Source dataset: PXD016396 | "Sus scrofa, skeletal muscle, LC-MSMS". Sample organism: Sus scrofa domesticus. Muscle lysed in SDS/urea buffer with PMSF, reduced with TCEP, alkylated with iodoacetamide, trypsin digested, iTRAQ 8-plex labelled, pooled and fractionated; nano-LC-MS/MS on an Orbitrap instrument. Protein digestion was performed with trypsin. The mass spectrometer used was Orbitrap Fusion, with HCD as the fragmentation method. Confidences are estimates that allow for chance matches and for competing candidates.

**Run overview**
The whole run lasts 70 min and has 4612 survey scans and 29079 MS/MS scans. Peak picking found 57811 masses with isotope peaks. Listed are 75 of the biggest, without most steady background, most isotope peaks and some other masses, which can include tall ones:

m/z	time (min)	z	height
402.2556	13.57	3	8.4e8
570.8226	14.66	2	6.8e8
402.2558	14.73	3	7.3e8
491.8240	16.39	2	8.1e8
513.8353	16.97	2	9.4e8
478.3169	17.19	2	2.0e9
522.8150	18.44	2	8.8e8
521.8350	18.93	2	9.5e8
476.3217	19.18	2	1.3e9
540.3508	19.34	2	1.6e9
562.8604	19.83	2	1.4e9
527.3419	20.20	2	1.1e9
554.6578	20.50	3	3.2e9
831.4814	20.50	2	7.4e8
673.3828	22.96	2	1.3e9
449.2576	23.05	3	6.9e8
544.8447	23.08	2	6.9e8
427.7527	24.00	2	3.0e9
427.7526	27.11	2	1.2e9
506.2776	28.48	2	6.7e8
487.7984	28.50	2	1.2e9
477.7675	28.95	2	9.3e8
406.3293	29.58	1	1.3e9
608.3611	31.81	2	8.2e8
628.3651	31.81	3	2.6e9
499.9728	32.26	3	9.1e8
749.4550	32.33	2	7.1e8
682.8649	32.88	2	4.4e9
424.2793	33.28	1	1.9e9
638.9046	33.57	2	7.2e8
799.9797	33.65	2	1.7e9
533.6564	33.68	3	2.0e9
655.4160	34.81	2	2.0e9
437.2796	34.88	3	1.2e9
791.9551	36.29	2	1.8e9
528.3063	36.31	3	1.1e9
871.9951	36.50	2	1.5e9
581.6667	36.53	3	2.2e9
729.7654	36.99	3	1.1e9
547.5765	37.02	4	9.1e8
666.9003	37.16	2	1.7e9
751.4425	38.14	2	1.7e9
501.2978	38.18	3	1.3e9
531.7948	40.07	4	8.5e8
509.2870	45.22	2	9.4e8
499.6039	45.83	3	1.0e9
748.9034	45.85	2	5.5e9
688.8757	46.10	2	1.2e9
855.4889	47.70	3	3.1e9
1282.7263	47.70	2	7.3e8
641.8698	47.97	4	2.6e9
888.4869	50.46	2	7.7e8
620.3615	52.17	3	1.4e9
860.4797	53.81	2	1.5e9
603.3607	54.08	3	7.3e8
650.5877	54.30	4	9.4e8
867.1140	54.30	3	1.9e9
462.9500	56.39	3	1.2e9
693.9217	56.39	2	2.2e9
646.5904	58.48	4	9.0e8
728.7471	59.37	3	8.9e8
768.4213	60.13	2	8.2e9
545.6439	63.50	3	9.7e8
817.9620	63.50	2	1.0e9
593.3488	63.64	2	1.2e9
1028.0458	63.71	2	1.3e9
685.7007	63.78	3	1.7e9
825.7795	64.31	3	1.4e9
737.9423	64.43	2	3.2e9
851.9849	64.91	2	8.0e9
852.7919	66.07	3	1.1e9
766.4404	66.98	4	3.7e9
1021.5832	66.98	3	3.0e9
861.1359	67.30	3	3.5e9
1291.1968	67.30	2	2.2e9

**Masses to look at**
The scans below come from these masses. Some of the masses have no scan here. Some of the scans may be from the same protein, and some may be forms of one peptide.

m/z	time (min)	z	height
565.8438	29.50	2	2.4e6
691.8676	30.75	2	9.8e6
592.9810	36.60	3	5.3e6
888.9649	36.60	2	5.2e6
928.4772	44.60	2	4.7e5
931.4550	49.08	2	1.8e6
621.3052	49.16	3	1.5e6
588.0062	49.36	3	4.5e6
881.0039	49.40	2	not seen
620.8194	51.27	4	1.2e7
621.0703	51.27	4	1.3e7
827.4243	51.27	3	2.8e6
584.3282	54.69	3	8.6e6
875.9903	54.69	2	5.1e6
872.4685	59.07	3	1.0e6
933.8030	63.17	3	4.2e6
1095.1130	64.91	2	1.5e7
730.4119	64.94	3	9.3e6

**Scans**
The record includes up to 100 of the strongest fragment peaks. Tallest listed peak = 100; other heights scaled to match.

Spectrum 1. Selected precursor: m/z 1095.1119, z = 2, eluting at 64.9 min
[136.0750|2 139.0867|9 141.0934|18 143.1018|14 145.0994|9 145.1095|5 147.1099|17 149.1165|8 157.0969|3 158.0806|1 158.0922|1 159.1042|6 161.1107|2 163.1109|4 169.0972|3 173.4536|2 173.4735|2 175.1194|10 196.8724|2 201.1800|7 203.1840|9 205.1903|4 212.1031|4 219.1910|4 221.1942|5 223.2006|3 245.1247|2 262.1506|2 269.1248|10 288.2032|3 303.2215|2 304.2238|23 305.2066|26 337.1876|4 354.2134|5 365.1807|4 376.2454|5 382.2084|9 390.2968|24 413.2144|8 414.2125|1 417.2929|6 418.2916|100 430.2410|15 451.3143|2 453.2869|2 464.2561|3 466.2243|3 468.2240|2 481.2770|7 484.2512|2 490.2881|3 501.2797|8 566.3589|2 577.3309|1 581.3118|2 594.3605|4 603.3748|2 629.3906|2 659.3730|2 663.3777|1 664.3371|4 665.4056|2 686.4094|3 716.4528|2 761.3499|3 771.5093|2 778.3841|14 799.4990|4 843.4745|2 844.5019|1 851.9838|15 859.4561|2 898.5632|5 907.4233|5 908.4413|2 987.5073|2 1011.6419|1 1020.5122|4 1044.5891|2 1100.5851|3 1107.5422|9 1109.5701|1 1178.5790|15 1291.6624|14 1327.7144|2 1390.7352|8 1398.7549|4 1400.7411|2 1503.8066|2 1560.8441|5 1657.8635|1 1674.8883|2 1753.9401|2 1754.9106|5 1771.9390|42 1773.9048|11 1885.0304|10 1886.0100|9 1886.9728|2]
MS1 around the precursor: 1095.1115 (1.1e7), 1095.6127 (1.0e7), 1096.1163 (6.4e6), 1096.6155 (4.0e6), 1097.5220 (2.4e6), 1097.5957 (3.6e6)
Fragment ions: y1 = 175.12 | y2 = 262.15 | y4 = 430.24 | y5 = 501.28 | y6 = 664.34 | y7 = 778.38 | y8 = 907.42 | y9 = 1020.51 | y10 = 1107.54 | y11 = 1178.58 | y12 = 1291.66 | y13 = 1390.74 | y14 = 1503.81 | y15 = 1560.84 | y16 = 1674.89 | y17 = 1771.94 | b1 = 418.29 | b3 = 629.39 | b4 = 686.41 | b5 = 799.50 | b6 = 898.56 | b7 = 1011.64 | y1-NH3 = 158.09 | y2-NH3 = 245.12 | y4-NH3 = 413.21 | y5-NH3 = 484.25 | y7-NH3 = 761.35 | y16-NH3 = 1657.86 | y17-H2O = 1753.94 | y17-NH3 = 1754.91 | a1 = 390.30 | int(AP) = 169.10 | int(PN) = 212.10 | int(PNG) = 269.12 | int(PNGL) = 382.21 | int(PNGLV) = 481.28 | int(PNGLVI) = 594.36 | Imm-Y = 136.08
Assignment: [iTRAQ8plex]-LPNGLVIASLENYAPASR (almost certain, 99%)
From: Cytochrome b-c1 complex subunit 2, mitochondrial (A0A480ZC83)

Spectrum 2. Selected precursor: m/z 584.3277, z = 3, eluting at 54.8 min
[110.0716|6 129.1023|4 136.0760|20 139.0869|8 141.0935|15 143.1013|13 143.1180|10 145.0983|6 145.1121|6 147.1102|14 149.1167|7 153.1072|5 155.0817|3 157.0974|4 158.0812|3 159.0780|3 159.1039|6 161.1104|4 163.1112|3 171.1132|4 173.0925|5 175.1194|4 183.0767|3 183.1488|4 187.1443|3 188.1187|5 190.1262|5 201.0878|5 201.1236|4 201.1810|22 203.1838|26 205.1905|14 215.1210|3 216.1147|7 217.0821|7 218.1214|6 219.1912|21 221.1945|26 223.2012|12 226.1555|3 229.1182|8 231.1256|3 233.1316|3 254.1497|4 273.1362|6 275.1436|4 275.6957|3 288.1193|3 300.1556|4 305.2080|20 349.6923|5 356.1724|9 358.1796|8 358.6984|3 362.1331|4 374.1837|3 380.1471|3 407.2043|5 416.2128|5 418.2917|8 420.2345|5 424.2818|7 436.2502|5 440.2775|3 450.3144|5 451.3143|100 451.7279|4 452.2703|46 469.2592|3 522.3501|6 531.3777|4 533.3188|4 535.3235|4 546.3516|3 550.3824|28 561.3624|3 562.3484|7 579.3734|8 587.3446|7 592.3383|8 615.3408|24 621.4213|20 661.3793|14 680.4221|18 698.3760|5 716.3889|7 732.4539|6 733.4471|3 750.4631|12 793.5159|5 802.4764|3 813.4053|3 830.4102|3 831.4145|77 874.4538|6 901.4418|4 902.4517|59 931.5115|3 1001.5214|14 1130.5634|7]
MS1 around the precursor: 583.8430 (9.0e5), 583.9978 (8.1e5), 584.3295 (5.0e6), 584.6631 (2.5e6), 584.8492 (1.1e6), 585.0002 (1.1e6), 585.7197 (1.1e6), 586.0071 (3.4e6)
Fragment ions: y1 = 451.31 | y2 = 550.38 | y2 2+ = 275.70 | y3 = 621.42 | y4 = 750.46 | b2 = 615.34 | b3 = 716.39 | b4 = 831.41 | b5 = 902.45 | b6 = 1001.52 | b7 = 1130.56 | y4-H2O = 732.45 | y6-NH3 2+ = 452.27 | b3-H2O = 698.38 | b4-H2O = 813.41 | a1 = 424.28 | a2 = 587.34 | a5 = 874.45 | int(AV-CO) = 143.12 | int(AV) = 171.11 | int(EA-CO) = 173.09 | int(EA-H2O) = 183.08 | int(EA) = 201.09 | int(VE-CO) = 201.12 | int(TD) = 217.08 | int(VE) = 229.12 | int(TDA) = 288.12 | int(AVE) = 300.16 | Imm-Y = 136.08
Assignment: [iTRAQ8plex]-FYTDAVEAVK[iTRAQ8plex] (almost certain, 99%)
From: Succinyl-CoA:3-ketoacid coenzyme A transferase 1, mitochondrial (OXCT1, Q29551)

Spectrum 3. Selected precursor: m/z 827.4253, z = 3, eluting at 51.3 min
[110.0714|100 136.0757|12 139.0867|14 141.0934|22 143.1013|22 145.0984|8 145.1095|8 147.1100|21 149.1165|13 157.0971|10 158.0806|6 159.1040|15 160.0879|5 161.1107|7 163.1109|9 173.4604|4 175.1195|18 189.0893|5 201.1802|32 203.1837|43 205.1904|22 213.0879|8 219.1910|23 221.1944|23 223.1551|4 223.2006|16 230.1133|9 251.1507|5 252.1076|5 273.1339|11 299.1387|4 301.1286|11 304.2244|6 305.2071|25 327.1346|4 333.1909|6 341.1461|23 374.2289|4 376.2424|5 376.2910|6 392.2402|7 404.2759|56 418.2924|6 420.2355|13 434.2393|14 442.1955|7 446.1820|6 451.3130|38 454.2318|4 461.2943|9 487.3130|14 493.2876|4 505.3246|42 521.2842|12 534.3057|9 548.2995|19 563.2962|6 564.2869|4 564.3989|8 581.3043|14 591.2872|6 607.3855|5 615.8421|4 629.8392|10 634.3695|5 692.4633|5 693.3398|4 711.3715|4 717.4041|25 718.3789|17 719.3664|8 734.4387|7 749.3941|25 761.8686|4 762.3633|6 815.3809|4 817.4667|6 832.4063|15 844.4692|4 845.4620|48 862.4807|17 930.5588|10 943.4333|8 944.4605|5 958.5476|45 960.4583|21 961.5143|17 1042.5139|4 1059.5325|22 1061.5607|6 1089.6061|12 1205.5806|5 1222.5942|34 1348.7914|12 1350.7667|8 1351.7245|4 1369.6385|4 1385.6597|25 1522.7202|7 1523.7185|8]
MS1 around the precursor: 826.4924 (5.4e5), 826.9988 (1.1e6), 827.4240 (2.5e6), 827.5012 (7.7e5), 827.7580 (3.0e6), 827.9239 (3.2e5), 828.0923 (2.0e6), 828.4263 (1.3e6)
Fragment ions: y1 = 175.12 | y3 = 333.19 | y4 = 434.24 | y5 = 581.30 | y7 = 832.41 | y8 = 960.46 | y9 = 1059.53 | y10 = 1222.59 | y11 = 1385.66 | y11 2+ = 693.34 | y12 = 1522.72 | y12 2+ = 761.87 | b1 = 404.28 | b2 = 505.32 | b4 = 717.40 | b5 = 845.46 | b6 = 958.55 | b7 2+ = 548.30 | b8 2+ = 629.84 | b9 2+ = 711.37 | y5-H2O = 563.30 | y5-NH3 = 564.29 | y7-NH3 = 815.38 | y8-NH3 = 943.43 | y9-NH3 = 1042.51 | y10-NH3 = 1205.58 | b2-H2O = 487.31 | a1 = 376.29 | a5 = 817.47 | a6 = 930.56 | int(PD) = 213.09 | int(LH-CO) = 223.16 | int(LH) = 251.15 | int(NH) = 252.11 | int(HY-CO) = 273.13 | int(YY-CO) = 299.14 | int(HY) = 301.13 | int(YY) = 327.13 | int(PDQ) = 341.15 | int(TPDQ) = 442.20 | int(PDQL) = 454.23 | int(PDQLH) = 591.29 | Imm-H = 110.07 | Imm-Y = 136.08 | y12 2+ iso1 = 762.36 | y12 iso1 = 1523.72
Assignment: [iTRAQ8plex]-VTPDQLHYYVQNHFTSAR (almost certain, 99%)
From: Cytochrome b-c1 complex subunit 2, mitochondrial (A0A480ZC83)

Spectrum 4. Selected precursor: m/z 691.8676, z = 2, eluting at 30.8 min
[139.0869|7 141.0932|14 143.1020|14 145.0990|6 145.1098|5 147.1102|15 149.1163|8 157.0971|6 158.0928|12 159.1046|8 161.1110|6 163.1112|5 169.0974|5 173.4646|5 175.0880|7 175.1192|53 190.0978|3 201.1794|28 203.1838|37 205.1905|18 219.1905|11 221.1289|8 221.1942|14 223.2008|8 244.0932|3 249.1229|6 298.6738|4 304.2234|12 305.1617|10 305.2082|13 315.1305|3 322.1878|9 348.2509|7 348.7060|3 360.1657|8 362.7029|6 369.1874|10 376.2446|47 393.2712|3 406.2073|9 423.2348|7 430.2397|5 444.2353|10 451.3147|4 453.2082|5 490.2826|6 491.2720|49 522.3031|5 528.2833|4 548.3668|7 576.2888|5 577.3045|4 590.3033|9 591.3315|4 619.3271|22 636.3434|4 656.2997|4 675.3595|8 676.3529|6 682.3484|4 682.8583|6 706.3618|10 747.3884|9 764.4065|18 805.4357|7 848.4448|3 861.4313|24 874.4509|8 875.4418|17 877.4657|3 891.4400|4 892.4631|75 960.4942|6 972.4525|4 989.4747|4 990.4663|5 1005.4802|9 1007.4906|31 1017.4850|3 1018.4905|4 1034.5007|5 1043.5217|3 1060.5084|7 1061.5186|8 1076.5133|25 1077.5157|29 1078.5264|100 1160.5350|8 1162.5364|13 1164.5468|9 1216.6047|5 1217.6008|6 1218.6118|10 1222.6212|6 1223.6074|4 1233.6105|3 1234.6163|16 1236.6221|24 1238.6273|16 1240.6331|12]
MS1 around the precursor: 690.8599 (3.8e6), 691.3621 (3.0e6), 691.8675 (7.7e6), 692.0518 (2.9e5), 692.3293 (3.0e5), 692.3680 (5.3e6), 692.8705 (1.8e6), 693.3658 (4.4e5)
Fragment ions: y1 = 175.12 | y2 = 322.19 | y3 = 423.23 | y4 = 522.30 | y5 = 636.34 | y7 = 764.41 | y8 = 892.46 | y9 = 1007.49 | b1 = 376.24 | b2 = 491.27 | b3 = 619.33 | b5 = 747.39 | b6 = 861.43 | b7 = 960.49 | y1-NH3 = 158.09 | y2-NH3 = 305.16 | y3-NH3 = 406.21 | y6-H2O = 675.36 | y6-NH3 = 676.35 | y8-H2O = 874.45 | y8-NH3 = 875.44 | y9-H2O = 989.47 | y9-NH3 = 990.47 | b8-H2O = 1043.52 | a1 = 348.25 | a3 = 591.33 | prec-H2O 2+ = 682.86 | int(DQA) = 315.13
Assignment: [iTRAQ8plex]-ADQAGNVTFR (almost certain, 98%)
From: Succinyl-CoA:3-ketoacid coenzyme A transferase 1, mitochondrial (OXCT1, Q29551)

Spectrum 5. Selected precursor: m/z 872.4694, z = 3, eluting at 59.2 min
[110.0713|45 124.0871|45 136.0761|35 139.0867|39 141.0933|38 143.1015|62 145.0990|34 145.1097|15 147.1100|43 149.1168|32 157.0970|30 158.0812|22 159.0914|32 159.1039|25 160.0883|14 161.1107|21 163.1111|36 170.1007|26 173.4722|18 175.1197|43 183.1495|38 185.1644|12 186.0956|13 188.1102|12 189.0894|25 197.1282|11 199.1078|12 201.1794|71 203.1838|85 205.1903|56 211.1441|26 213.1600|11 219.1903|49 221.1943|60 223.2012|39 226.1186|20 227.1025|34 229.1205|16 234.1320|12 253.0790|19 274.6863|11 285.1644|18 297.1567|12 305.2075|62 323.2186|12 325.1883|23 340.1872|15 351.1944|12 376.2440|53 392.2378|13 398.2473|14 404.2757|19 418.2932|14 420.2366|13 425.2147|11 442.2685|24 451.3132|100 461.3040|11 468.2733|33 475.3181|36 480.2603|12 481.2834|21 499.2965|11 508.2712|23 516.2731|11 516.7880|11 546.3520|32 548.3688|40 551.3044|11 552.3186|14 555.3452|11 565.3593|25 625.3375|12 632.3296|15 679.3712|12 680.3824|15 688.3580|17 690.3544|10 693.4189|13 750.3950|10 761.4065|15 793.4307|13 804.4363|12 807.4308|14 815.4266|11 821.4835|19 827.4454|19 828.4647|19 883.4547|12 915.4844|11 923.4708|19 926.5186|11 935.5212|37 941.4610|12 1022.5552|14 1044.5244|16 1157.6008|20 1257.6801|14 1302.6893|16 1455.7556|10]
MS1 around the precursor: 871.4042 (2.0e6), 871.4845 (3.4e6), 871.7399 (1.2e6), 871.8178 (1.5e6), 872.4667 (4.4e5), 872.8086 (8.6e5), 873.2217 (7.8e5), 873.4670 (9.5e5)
Fragment ions: y1 = 175.12 | y4 = 480.26 | y5 = 551.30 | y6 = 688.36 | y8 = 915.48 | y9 = 1044.52 | y10 = 1157.60 | y13 = 1455.76 | b1 = 376.24 | b2 = 475.32 | b3 = 546.35 | b4 = 693.42 | b5 = 821.48 | b6 = 935.52 | Imm-H = 110.07 | Imm-Y = 136.08
Assignment: [iTRAQ8plex]-AVAFQNPQAQVLENLHAAAYR (almost certain, 99%)
From: Cytochrome b-c1 complex subunit 2, mitochondrial (A0A480ZC83)

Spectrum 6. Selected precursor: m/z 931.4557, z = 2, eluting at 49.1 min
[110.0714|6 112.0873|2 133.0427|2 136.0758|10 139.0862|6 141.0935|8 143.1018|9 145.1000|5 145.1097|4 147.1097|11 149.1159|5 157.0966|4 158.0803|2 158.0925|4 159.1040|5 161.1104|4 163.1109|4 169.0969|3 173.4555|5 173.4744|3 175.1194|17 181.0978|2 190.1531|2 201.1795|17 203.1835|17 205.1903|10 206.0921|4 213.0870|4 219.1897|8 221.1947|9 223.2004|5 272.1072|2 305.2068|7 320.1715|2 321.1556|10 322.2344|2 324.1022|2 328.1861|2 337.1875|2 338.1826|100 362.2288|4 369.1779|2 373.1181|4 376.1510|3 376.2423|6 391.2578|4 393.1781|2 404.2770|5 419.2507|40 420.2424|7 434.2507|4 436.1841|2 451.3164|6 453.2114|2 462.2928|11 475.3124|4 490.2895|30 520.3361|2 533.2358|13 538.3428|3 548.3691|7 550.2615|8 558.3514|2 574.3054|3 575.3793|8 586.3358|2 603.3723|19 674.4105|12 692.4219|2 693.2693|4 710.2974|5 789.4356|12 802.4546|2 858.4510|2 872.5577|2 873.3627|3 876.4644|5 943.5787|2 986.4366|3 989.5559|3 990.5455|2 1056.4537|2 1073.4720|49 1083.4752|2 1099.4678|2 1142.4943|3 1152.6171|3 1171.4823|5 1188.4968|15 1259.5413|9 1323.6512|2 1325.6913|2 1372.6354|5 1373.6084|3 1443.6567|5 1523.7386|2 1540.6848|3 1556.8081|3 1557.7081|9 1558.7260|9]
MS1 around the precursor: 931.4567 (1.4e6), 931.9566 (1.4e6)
Fragment ions: y1 = 175.12 | y2 = 338.18 | y3 = 453.21 | y4 = 550.26 | y5 = 710.30 | y6 = 873.36 | y7 = 986.44 | y8 = 1073.47 | y9 = 1188.50 | y10 = 1259.54 | y11 = 1372.64 | y12 = 1443.66 | b1 = 419.25 | b2 = 490.29 | b3 = 603.37 | b4 = 674.41 | b5 = 789.44 | b6 = 876.46 | b7 = 989.56 | b8 = 1152.62 | y1-NH3 = 158.09 | y2-H2O = 320.17 | y2-NH3 = 321.16 | y3-NH3 = 436.18 | y4-NH3 = 533.24 | y5-NH3 = 693.27 | y8-NH3 = 1056.45 | y9-NH3 = 1171.48 | b6-H2O = 858.45 | a1 = 391.26 | a2 = 462.29 | a3 = 575.38 | int(PD) = 213.09 | int(YC[Carbamidomethyl]) = 324.10 | int(C[Carbamidomethyl]PD) = 373.12 | int(PDY) = 376.15 | Imm-R-NH3 = 112.09 | Imm-C(cam) = 133.04 | Imm-Y = 136.08
Assignment: [iTRAQ8plex]-NALAN[Deamidated]SLYC[Carbamidomethyl]PDYR (almost certain, 99%)
From: Cytochrome b-c1 complex subunit 2, mitochondrial (A0A480ZC83)

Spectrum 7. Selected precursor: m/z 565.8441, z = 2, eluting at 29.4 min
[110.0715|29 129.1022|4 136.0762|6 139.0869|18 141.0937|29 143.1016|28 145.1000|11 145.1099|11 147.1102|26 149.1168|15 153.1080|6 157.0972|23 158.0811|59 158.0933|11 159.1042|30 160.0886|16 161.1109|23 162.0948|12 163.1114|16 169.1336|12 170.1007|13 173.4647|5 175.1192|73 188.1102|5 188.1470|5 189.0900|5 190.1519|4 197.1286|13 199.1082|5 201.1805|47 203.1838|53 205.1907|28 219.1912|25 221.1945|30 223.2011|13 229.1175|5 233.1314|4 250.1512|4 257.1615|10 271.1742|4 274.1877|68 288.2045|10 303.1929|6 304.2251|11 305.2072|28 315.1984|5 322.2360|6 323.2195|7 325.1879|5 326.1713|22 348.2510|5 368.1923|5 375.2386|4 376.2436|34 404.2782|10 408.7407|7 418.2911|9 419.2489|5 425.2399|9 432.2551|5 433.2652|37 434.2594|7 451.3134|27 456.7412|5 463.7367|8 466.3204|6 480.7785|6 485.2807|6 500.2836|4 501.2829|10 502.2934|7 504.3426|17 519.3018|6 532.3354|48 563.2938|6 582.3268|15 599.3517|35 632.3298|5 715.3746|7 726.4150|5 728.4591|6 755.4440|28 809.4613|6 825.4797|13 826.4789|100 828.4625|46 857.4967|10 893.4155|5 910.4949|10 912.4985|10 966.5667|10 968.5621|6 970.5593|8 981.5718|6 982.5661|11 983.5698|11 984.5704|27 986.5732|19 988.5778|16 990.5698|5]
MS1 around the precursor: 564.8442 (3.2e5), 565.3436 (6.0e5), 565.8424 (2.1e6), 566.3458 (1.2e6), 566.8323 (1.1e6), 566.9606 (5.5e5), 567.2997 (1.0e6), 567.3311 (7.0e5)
Fragment ions: y1 = 175.12 | y2 = 274.19 | y4 = 502.29 | y5 = 599.35 | y7 = 755.44 | b1 = 376.24 | b2 = 433.27 | b3 = 532.34 | b5 = 728.46 | b6 = 857.50 | y1-NH3 = 158.09 | y2-NH3 = 257.16 | y4-NH3 = 485.28 | y5-NH3 = 582.33 | a1 = 348.25 | a3 = 504.34 | int(PVE) = 326.17 | int(VPVE) = 425.24
Assignment: [iTRAQ8plex]-AGVPVEVR (almost certain, 99%)
From: Protein-lysine N-trimethyltransferase SMYD5 (A0A4X1W867)

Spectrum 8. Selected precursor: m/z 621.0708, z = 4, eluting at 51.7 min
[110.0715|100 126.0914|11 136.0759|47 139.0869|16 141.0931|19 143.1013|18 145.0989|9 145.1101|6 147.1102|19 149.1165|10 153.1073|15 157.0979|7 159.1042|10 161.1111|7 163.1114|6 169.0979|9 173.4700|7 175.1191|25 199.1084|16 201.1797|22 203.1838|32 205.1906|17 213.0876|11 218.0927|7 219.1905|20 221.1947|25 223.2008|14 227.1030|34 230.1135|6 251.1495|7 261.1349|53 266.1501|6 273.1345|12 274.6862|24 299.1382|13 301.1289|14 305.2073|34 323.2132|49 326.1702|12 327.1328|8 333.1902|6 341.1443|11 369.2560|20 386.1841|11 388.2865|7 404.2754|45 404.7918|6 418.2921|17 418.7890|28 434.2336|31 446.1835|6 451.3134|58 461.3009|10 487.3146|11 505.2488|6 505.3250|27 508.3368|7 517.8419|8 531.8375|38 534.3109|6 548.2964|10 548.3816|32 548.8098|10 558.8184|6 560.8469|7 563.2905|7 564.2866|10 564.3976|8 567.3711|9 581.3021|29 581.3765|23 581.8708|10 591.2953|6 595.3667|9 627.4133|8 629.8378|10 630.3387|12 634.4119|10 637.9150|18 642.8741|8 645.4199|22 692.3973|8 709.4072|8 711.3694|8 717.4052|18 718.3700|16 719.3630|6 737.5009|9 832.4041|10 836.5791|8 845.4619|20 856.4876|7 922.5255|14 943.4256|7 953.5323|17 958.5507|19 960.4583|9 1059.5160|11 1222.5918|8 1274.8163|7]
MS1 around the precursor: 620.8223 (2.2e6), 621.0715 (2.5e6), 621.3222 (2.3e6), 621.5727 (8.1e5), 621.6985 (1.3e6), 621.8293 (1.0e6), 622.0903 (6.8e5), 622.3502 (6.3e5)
Fragment ions: y1 = 175.12 | y3 = 333.19 | y4 = 434.23 | y5 = 581.30 | y6 = 718.37 | y7 = 832.40 | y8 = 960.46 | y9 = 1059.52 | y10 = 1222.59 | b1 = 404.28 | b2 = 505.33 | b4 = 717.41 | b5 = 845.46 | b6 = 958.55 | b8 2+ = 629.84 | b9 2+ = 711.37 | y5-H2O = 563.29 | y8-NH3 = 943.43 | b2-H2O = 487.31 | int(PDQ) = 341.14 | int(HFT) = 386.18 | Imm-H = 110.07 | Imm-Y = 136.08 | b8 2+ iso1 = 630.34
Assignment: [iTRAQ8plex]-VTPDQLHYYVQNHFTSAR via the M+1 peak (almost certain, 99%)
From: Cytochrome b-c1 complex subunit 2, mitochondrial (A0A480ZC83)

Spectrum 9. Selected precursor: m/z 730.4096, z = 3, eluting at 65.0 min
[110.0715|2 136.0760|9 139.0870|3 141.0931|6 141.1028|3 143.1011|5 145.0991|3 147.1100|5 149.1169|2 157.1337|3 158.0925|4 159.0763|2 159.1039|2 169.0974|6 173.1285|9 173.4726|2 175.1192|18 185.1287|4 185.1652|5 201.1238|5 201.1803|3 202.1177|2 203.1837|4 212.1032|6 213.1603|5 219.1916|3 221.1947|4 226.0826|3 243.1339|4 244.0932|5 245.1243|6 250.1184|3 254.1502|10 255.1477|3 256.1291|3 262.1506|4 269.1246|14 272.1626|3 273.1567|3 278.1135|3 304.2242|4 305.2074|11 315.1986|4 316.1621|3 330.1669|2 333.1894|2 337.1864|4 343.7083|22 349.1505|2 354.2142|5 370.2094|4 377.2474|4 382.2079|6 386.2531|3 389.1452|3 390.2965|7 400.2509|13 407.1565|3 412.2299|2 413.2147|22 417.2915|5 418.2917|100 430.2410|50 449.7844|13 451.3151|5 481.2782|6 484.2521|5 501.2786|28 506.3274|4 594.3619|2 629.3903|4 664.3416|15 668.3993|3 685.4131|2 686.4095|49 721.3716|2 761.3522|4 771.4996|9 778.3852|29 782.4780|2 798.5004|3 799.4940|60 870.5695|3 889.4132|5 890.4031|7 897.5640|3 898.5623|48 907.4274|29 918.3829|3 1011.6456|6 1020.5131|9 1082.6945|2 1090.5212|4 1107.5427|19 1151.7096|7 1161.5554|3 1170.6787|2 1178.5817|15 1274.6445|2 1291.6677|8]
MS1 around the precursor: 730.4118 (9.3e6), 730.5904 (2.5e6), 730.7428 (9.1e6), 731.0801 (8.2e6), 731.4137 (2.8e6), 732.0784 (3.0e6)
Same neutral mass as scan 1, in a different charge state and at about the same time. Shared peaks include scan 1's y5, y6, y7, y8, y9, y10, y11 and y12.
Fragment ions: y1 = 175.12 | y2 = 262.15 | y3 = 333.19 | y4 = 430.24 | y5 = 501.28 | y6 = 664.34 | y7 = 778.39 | y8 = 907.43 | y9 = 1020.51 | y10 = 1107.54 | y11 = 1178.58 | y12 = 1291.67 | b1 = 418.29 | b3 = 629.39 | b4 = 686.41 | b5 = 799.49 | b6 = 898.56 | b7 = 1011.65 | b8 = 1082.69 | y1-NH3 = 158.09 | y2-NH3 = 245.12 | y3-NH3 = 316.16 | y4-H2O = 412.23 | y4-NH3 = 413.21 | y5-NH3 = 484.25 | y7-NH3 = 761.35 | y8-H2O = 889.41 | y8-NH3 = 890.40 | y10-NH3 = 1090.52 | y11-NH3 = 1161.56 | y12-NH3 = 1274.64 | b4-H2O = 668.40 | b5-NH3 = 782.48 | b9-H2O = 1151.71 | a1 = 390.30 | a5 = 771.50 | a6 = 870.57 | int(AP-CO) = 141.10 | int(IA-CO) = 157.13 | int(AS) = 159.08 | int(AP) = 169.10 | int(SL-CO) = 173.13 | int(IA) = 185.13 | int(LV-CO) = 185.17 | int(SL) = 201.12 | int(PN) = 212.10 | int(LV) = 213.16 | int(EN-H2O) = 226.08 | int(LE) = 243.13 | int(EN) = 244.09 | int(NY-CO) = 250.12 | int(IAS-H2O) = 254.15 | int(PAS) = 256.13 | int(PNG) = 269.12 | int(IAS) = 272.16 | int(NY) = 278.11 | int(SLE) = 330.17 | int(NYA) = 349.15 | int(PNGL) = 382.21 | int(ENY-H2O) = 389.15 | int(ENY) = 407.16 | int(PNGLV) = 481.28 | int(PNGLVI) = 594.36 | Imm-Y = 136.08
Assignment: [iTRAQ8plex]-LPNGLVIASLENYAPASR (almost certain, 99%)
From: Cytochrome b-c1 complex subunit 2, mitochondrial (A0A480ZC83)

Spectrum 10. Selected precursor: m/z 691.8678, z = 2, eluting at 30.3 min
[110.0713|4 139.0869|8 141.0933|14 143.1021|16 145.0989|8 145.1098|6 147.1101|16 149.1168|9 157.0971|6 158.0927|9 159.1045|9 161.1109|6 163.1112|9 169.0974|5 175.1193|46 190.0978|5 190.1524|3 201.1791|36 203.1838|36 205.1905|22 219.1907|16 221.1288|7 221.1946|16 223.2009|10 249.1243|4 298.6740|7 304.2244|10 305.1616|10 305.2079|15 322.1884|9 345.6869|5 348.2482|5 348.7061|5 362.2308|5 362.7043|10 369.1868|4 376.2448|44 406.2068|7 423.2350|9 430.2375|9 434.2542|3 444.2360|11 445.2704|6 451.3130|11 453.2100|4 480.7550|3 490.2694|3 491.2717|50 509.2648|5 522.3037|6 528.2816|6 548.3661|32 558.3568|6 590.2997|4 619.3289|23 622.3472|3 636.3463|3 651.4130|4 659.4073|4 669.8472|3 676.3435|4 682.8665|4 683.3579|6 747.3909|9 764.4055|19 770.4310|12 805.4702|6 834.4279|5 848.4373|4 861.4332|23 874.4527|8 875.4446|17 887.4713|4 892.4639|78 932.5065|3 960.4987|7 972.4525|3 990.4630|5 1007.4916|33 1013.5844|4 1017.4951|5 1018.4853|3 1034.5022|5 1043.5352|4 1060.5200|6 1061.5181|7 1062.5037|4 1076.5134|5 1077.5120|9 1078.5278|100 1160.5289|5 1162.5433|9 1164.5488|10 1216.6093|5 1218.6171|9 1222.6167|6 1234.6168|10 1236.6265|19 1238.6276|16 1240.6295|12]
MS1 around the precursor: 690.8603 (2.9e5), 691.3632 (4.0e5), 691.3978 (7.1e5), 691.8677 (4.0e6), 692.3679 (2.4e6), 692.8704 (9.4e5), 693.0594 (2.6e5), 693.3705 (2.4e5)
The same precursor as scan 4 and at about the same time. Recurring here: that scan's y1, y2, y3, y4, y5, y7, y8 and y9.
Fragment ions: y1 = 175.12 | y2 = 322.19 | y3 = 423.24 | y4 = 522.30 | y5 = 636.35 | y7 = 764.41 | y8 = 892.46 | y9 = 1007.49 | b1 = 376.24 | b2 = 491.27 | b3 = 619.33 | b5 = 747.39 | b6 = 861.43 | b7 = 960.50 | y1-NH3 = 158.09 | y2-NH3 = 305.16 | y3-NH3 = 406.21 | y6-NH3 = 676.34 | y8-H2O = 874.45 | y8-NH3 = 875.44 | y9-NH3 = 990.46 | b8-H2O = 1043.54 | a1 = 348.25 | a7 = 932.51 | prec-H2O 2+ = 682.87 | prec-NH3 2+ = 683.36
Assignment: [iTRAQ8plex]-ADQAGNVTFR (almost certain, 99%)
From: Succinyl-CoA:3-ketoacid coenzyme A transferase 1, mitochondrial (OXCT1, Q29551)

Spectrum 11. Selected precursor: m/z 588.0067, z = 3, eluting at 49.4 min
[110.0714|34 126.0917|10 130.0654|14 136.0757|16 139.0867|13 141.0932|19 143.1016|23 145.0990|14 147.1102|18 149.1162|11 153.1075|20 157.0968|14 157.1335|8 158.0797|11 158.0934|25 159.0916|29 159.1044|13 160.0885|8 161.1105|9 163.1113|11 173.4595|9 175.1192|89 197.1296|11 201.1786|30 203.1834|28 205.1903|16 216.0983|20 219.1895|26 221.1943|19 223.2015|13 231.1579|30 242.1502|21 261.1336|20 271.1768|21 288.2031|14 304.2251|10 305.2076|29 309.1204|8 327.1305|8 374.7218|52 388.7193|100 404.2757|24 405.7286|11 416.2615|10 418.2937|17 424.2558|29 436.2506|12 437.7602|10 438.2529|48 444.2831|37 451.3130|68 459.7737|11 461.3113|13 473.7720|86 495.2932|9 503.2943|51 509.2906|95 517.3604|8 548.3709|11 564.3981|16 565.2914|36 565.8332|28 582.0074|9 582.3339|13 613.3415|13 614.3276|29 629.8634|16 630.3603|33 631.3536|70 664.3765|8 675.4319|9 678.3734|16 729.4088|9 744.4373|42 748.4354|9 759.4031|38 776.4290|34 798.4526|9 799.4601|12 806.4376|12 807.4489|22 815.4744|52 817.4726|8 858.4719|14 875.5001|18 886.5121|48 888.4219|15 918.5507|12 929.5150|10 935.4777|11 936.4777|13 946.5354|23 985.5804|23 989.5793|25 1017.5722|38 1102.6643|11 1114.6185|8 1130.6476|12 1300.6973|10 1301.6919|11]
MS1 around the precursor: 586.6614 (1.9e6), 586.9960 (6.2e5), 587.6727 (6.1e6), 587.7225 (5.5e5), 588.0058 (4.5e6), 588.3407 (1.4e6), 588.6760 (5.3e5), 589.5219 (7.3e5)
Fragment ions: y1 = 175.12 | y2 = 288.20 | y3 = 416.26 | y4 = 503.29 | y5 = 631.35 | y6 = 744.44 | y7 = 815.47 | y8 = 886.51 | y9 = 985.58 | y10 = 1114.62 | y11 = 1300.70 | b1 = 461.31 | b1 2+ = 231.16 | b3 = 776.43 | b3 2+ = 388.72 | b4 = 875.50 | b4 2+ = 438.25 | b5 = 946.54 | b5 2+ = 473.77 | b6 = 1017.57 | b6 2+ = 509.29 | b7 = 1130.65 | b7 2+ = 565.83 | b8 2+ = 629.86 | y1-NH3 = 158.09 | y2-NH3 = 271.18 | y5-H2O = 613.34 | y5-NH3 = 614.33 | y7-NH3 = 798.45 | b2-NH3 = 630.36 | b3-NH3 = 759.40 | b4-NH3 = 858.47 | b5-NH3 = 929.52 | b9-H2O 2+ = 664.38 | a3 = 748.44 | a6 = 989.58 | a7 = 1102.66 | prec-NH3 3+ = 582.01 | int(QS) = 216.10 | int(LQ) = 242.15 | Imm-W = 159.09 | y7-NH3 iso1 = 799.46 | y11 iso1 = 1301.69
Assignment: [iTRAQ8plex]-RWEVAALQSQLR via the M+1 peak (almost certain, 99%)
From: Cytochrome b-c1 complex subunit 2, mitochondrial (A0A480ZC83)

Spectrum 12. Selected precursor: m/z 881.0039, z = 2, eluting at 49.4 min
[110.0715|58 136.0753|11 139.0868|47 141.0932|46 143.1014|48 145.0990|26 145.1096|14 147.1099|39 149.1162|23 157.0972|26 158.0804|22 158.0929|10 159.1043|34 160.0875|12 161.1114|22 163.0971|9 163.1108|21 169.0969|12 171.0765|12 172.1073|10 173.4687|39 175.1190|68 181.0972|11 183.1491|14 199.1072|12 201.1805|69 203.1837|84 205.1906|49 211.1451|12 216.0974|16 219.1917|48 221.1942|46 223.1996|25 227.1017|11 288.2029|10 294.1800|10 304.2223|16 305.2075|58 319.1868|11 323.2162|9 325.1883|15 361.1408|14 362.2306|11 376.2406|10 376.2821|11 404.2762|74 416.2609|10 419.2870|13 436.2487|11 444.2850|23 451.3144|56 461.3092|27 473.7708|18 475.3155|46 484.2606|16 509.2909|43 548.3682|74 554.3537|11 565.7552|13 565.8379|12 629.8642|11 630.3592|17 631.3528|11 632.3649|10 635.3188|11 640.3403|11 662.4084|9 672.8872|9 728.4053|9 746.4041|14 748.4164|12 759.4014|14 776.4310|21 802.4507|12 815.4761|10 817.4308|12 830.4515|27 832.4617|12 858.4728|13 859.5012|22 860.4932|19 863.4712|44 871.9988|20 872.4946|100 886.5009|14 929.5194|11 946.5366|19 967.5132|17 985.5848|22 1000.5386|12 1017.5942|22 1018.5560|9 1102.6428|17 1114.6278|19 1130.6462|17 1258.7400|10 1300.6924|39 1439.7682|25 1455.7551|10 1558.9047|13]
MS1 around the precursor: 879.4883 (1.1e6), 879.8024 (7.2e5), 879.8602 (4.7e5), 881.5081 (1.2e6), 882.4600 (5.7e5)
Fragment ions: y1 = 175.12 | y2 = 288.20 | y3 = 416.26 | y5 = 631.35 | y7 = 815.48 | y8 = 886.50 | y9 = 985.58 | y10 = 1114.63 | y11 = 1300.69 | b1 = 461.31 | b3 = 776.43 | b5 = 946.54 | b6 = 1017.59 | b6 2+ = 509.29 | b7 = 1130.65 | b7 2+ = 565.84 | b8 = 1258.74 | b8 2+ = 629.86 | y1-NH3 = 158.09 | b2-NH3 = 630.36 | b3-NH3 = 759.40 | b4-NH3 = 858.47 | b5-NH3 = 929.52 | b6-NH3 = 1000.54 | b10-H2O 2+ = 728.41 | prec-H2O 2+ = 872.00 | prec-NH3 2+ = 872.49
Assignment: [iTRAQ8plex]-RWEVAALQSQLR (almost certain, 99%)
From: Cytochrome b-c1 complex subunit 2, mitochondrial (A0A480ZC83)

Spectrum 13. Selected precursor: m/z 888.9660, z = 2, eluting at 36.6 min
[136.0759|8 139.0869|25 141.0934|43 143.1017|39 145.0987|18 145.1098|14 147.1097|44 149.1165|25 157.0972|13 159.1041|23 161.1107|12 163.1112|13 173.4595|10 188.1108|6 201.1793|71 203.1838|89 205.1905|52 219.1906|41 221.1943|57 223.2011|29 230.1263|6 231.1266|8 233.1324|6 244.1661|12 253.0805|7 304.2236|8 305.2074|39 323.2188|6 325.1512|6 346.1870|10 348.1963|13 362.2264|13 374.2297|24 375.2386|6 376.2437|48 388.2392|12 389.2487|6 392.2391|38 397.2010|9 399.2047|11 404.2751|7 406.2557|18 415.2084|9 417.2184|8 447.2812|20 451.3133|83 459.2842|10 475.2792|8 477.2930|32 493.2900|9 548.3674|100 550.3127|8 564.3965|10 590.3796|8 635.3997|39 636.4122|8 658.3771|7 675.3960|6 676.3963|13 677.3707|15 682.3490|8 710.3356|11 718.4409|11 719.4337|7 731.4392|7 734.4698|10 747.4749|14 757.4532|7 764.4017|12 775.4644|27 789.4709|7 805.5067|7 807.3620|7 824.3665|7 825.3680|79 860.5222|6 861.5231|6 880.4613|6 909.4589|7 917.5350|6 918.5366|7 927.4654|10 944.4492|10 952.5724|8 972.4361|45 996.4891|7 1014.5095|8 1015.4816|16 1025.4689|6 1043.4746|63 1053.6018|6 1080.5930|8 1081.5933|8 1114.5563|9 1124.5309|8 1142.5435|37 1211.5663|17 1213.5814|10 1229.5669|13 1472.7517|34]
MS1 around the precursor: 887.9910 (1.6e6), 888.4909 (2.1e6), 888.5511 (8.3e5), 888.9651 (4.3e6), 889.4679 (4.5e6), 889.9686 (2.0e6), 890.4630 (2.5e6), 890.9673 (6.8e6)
Fragment ions: y1 = 451.31 | y2 = 548.37 | y3 = 635.40 | y4 = 734.47 | y5 = 805.51 | y6 = 952.57 | b1 = 392.24 | b2 = 493.29 | b3 = 550.31 | b4 = 710.34 | b5 = 825.37 | b6 = 972.44 | b7 = 1043.47 | b8 = 1142.54 | b9 = 1229.57 | b2-H2O = 475.28 | b5-H2O = 807.36 | b7-H2O = 1025.47 | b8-H2O = 1124.53 | b9-H2O = 1211.57 | a4 = 682.35 | a7 = 1015.48 | prec-NH3 2+ = 880.46
Assignment: [iTRAQ8plex]-STGC[Carbamidomethyl]DFAVSPK[iTRAQ8plex] (almost certain, 99%)
From: Succinyl-CoA:3-ketoacid coenzyme A transferase 1, mitochondrial (OXCT1, Q29551)

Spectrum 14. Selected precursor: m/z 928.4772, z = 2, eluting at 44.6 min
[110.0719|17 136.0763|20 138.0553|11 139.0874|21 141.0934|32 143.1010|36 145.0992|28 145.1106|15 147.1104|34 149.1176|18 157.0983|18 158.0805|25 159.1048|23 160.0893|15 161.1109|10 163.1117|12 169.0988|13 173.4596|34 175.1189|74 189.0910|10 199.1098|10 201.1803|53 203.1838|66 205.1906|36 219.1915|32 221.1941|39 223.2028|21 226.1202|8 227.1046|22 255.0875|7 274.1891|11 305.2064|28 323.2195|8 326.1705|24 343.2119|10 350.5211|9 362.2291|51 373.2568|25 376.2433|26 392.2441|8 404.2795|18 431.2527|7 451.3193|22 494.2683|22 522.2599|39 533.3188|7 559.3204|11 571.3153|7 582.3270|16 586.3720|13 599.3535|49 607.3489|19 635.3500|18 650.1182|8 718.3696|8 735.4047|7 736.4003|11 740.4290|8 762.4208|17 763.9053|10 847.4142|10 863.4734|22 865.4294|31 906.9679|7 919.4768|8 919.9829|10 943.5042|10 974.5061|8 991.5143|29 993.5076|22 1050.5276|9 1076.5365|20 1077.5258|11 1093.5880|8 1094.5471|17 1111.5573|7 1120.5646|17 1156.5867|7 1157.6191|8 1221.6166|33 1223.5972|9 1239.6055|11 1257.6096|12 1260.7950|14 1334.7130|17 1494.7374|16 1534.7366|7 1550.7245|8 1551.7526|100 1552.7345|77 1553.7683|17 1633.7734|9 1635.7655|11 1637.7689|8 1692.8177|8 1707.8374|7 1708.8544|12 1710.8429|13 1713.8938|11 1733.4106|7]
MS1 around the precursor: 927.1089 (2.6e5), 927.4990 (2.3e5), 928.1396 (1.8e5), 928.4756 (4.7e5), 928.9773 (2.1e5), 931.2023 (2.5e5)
Fragment ions: y1 = 175.12 | y2 = 274.19 | y3 = 373.26 | y5 = 599.35 | y6 = 762.42 | y7 = 863.47 | y8 = 991.51 | y9 = 1120.56 | y10 = 1221.62 | y11 = 1334.71 | y12 = 1494.74 | b1 = 362.23 | b2 = 522.26 | b3 = 635.35 | b4 = 736.40 | b5 = 865.43 | b6 = 993.51 | b7 = 1094.55 | b8 = 1257.61 | y5-NH3 = 582.33 | y8-NH3 = 974.51 | b5-H2O = 847.41 | b7-H2O = 1076.54 | b7-NH3 = 1077.53 | b8-H2O = 1239.61 | a2 = 494.27 | a3 = 607.35 | prec-H2O 2+ = 919.48 | prec-NH3 2+ = 919.98 | int(PEV) = 326.17 | Imm-Y = 136.08
Assignment: [iTRAQ8plex]-GC[Carbamidomethyl]LTEQTYPEVVR (almost certain, 99%)
From: Serine/threonine-protein phosphatase 2A 56 kDa regulatory subunit (A0A8D1HXH0)

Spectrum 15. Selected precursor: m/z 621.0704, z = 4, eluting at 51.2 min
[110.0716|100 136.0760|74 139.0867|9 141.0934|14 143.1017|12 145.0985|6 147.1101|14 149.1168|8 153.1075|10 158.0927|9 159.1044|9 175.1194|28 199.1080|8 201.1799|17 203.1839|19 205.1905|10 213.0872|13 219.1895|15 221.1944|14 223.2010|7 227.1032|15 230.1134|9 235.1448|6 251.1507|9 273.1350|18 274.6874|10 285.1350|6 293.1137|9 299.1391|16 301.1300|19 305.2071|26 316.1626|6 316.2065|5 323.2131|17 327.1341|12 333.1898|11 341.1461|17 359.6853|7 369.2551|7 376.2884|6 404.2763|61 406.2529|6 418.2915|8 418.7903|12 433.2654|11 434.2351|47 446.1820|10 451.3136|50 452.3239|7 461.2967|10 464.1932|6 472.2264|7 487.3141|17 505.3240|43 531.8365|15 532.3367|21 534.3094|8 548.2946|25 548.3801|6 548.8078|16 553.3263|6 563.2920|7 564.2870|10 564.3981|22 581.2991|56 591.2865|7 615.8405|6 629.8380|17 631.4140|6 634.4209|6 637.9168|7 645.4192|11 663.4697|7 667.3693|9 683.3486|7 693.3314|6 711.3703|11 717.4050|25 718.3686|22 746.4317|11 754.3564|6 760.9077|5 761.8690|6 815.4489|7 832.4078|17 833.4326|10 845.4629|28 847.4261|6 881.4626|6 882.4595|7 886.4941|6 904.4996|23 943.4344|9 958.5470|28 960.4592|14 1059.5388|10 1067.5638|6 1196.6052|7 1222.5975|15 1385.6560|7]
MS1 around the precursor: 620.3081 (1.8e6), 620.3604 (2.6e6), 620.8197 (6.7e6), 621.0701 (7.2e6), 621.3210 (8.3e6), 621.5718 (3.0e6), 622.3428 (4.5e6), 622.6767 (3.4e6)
Fragment ions: y1 = 175.12 | y3 = 333.19 | y4 = 434.24 | y5 = 581.30 | y6 = 718.37 | y6 2+ = 359.69 | y7 = 832.41 | y8 = 960.46 | y9 = 1059.54 | y10 = 1222.60 | y11 = 1385.66 | y11 2+ = 693.33 | y12 2+ = 761.87 | b1 = 404.28 | b2 = 505.32 | b4 = 717.41 | b5 = 845.46 | b6 = 958.55 | b8 2+ = 629.84 | b9 2+ = 711.37 | b10 2+ = 760.91 | y1-NH3 = 158.09 | y3-NH3 = 316.16 | y5-H2O = 563.29 | y5-NH3 = 564.29 | y8-NH3 = 943.43 | y8-NH3 2+ = 472.23 | b2-H2O = 487.31 | a1 = 376.29 | int(TP) = 199.11 | int(PD) = 213.09 | int(LH) = 251.15 | int(HY-CO) = 273.14 | int(HF) = 285.14 | int(YY-CO) = 299.14 | int(HY) = 301.13 | int(YY) = 327.13 | int(PDQ) = 341.15 | int(HYY) = 464.19 | int(PDQLH) = 591.29 | Imm-H = 110.07 | Imm-Y = 136.08
Assignment: [iTRAQ8plex]-VTPDQLHYYVQNHFTSAR via the M+1 peak (almost certain, 99%)
From: Cytochrome b-c1 complex subunit 2, mitochondrial (A0A480ZC83)

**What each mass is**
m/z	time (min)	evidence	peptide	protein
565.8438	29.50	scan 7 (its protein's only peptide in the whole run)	[iTRAQ8plex]-AGVPVEVR	Protein-lysine N-trimethyltransferase SMYD5 (A0A4X1W867) (rests on one peptide)
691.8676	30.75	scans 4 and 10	[iTRAQ8plex]-ADQAGNVTFR	OXCT1
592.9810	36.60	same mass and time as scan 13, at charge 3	[iTRAQ8plex]-STGC[Carbamidomethyl]DFAVSPK[iTRAQ8plex]	OXCT1
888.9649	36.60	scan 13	[iTRAQ8plex]-STGC[Carbamidomethyl]DFAVSPK[iTRAQ8plex]	OXCT1
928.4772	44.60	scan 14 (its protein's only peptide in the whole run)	[iTRAQ8plex]-GC[Carbamidomethyl]LTEQTYPEVVR	Serine/threonine-protein phosphatase 2A 56 kDa regulatory subunit (A0A8D1HXH0) (rests on one peptide)
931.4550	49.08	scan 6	[iTRAQ8plex]-NALAN[Deamidated]SLYC[Carbamidomethyl]PDYR	Cytochrome b-c1 complex subunit 2, mitochondrial (A0A480ZC83)
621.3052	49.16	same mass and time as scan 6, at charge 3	[iTRAQ8plex]-NALAN[Deamidated]SLYC[Carbamidomethyl]PDYR	Cytochrome b-c1 complex subunit 2, mitochondrial (A0A480ZC83)
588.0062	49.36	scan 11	[iTRAQ8plex]-RWEVAALQSQLR via the M+1 peak	Cytochrome b-c1 complex subunit 2, mitochondrial (A0A480ZC83)
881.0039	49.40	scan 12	[iTRAQ8plex]-RWEVAALQSQLR	Cytochrome b-c1 complex subunit 2, mitochondrial (A0A480ZC83)
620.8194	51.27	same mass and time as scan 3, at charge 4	[iTRAQ8plex]-VTPDQLHYYVQNHFTSAR	Cytochrome b-c1 complex subunit 2, mitochondrial (A0A480ZC83)
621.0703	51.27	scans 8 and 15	[iTRAQ8plex]-VTPDQLHYYVQNHFTSAR via the M+1 peak	Cytochrome b-c1 complex subunit 2, mitochondrial (A0A480ZC83)
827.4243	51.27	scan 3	[iTRAQ8plex]-VTPDQLHYYVQNHFTSAR	Cytochrome b-c1 complex subunit 2, mitochondrial (A0A480ZC83)
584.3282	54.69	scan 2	[iTRAQ8plex]-FYTDAVEAVK[iTRAQ8plex]	OXCT1
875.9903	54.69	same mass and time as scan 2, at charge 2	[iTRAQ8plex]-FYTDAVEAVK[iTRAQ8plex]	OXCT1
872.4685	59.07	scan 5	[iTRAQ8plex]-AVAFQNPQAQVLENLHAAAYR	Cytochrome b-c1 complex subunit 2, mitochondrial (A0A480ZC83)
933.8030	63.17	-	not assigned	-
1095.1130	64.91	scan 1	[iTRAQ8plex]-LPNGLVIASLENYAPASR	Cytochrome b-c1 complex subunit 2, mitochondrial (A0A480ZC83)
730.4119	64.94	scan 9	[iTRAQ8plex]-LPNGLVIASLENYAPASR	Cytochrome b-c1 complex subunit 2, mitochondrial (A0A480ZC83)

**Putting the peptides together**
- Scans 1, 3, 5, 6, 8, 9, 11, 12 and 15: 5 peptides of Cytochrome b-c1 complex subunit 2, mitochondrial (A0A480ZC83). These scans cover residues 46-63, 151-162, 166-199 and 203-220 of its 456 residues.
- Scans 2, 4, 10 and 13: 3 peptides of Succinyl-CoA:3-ketoacid coenzyme A transferase 1, mitochondrial (OXCT1, Q29551). These scans cover residues 42-51, 215-224 and 501-511 of its 520 residues.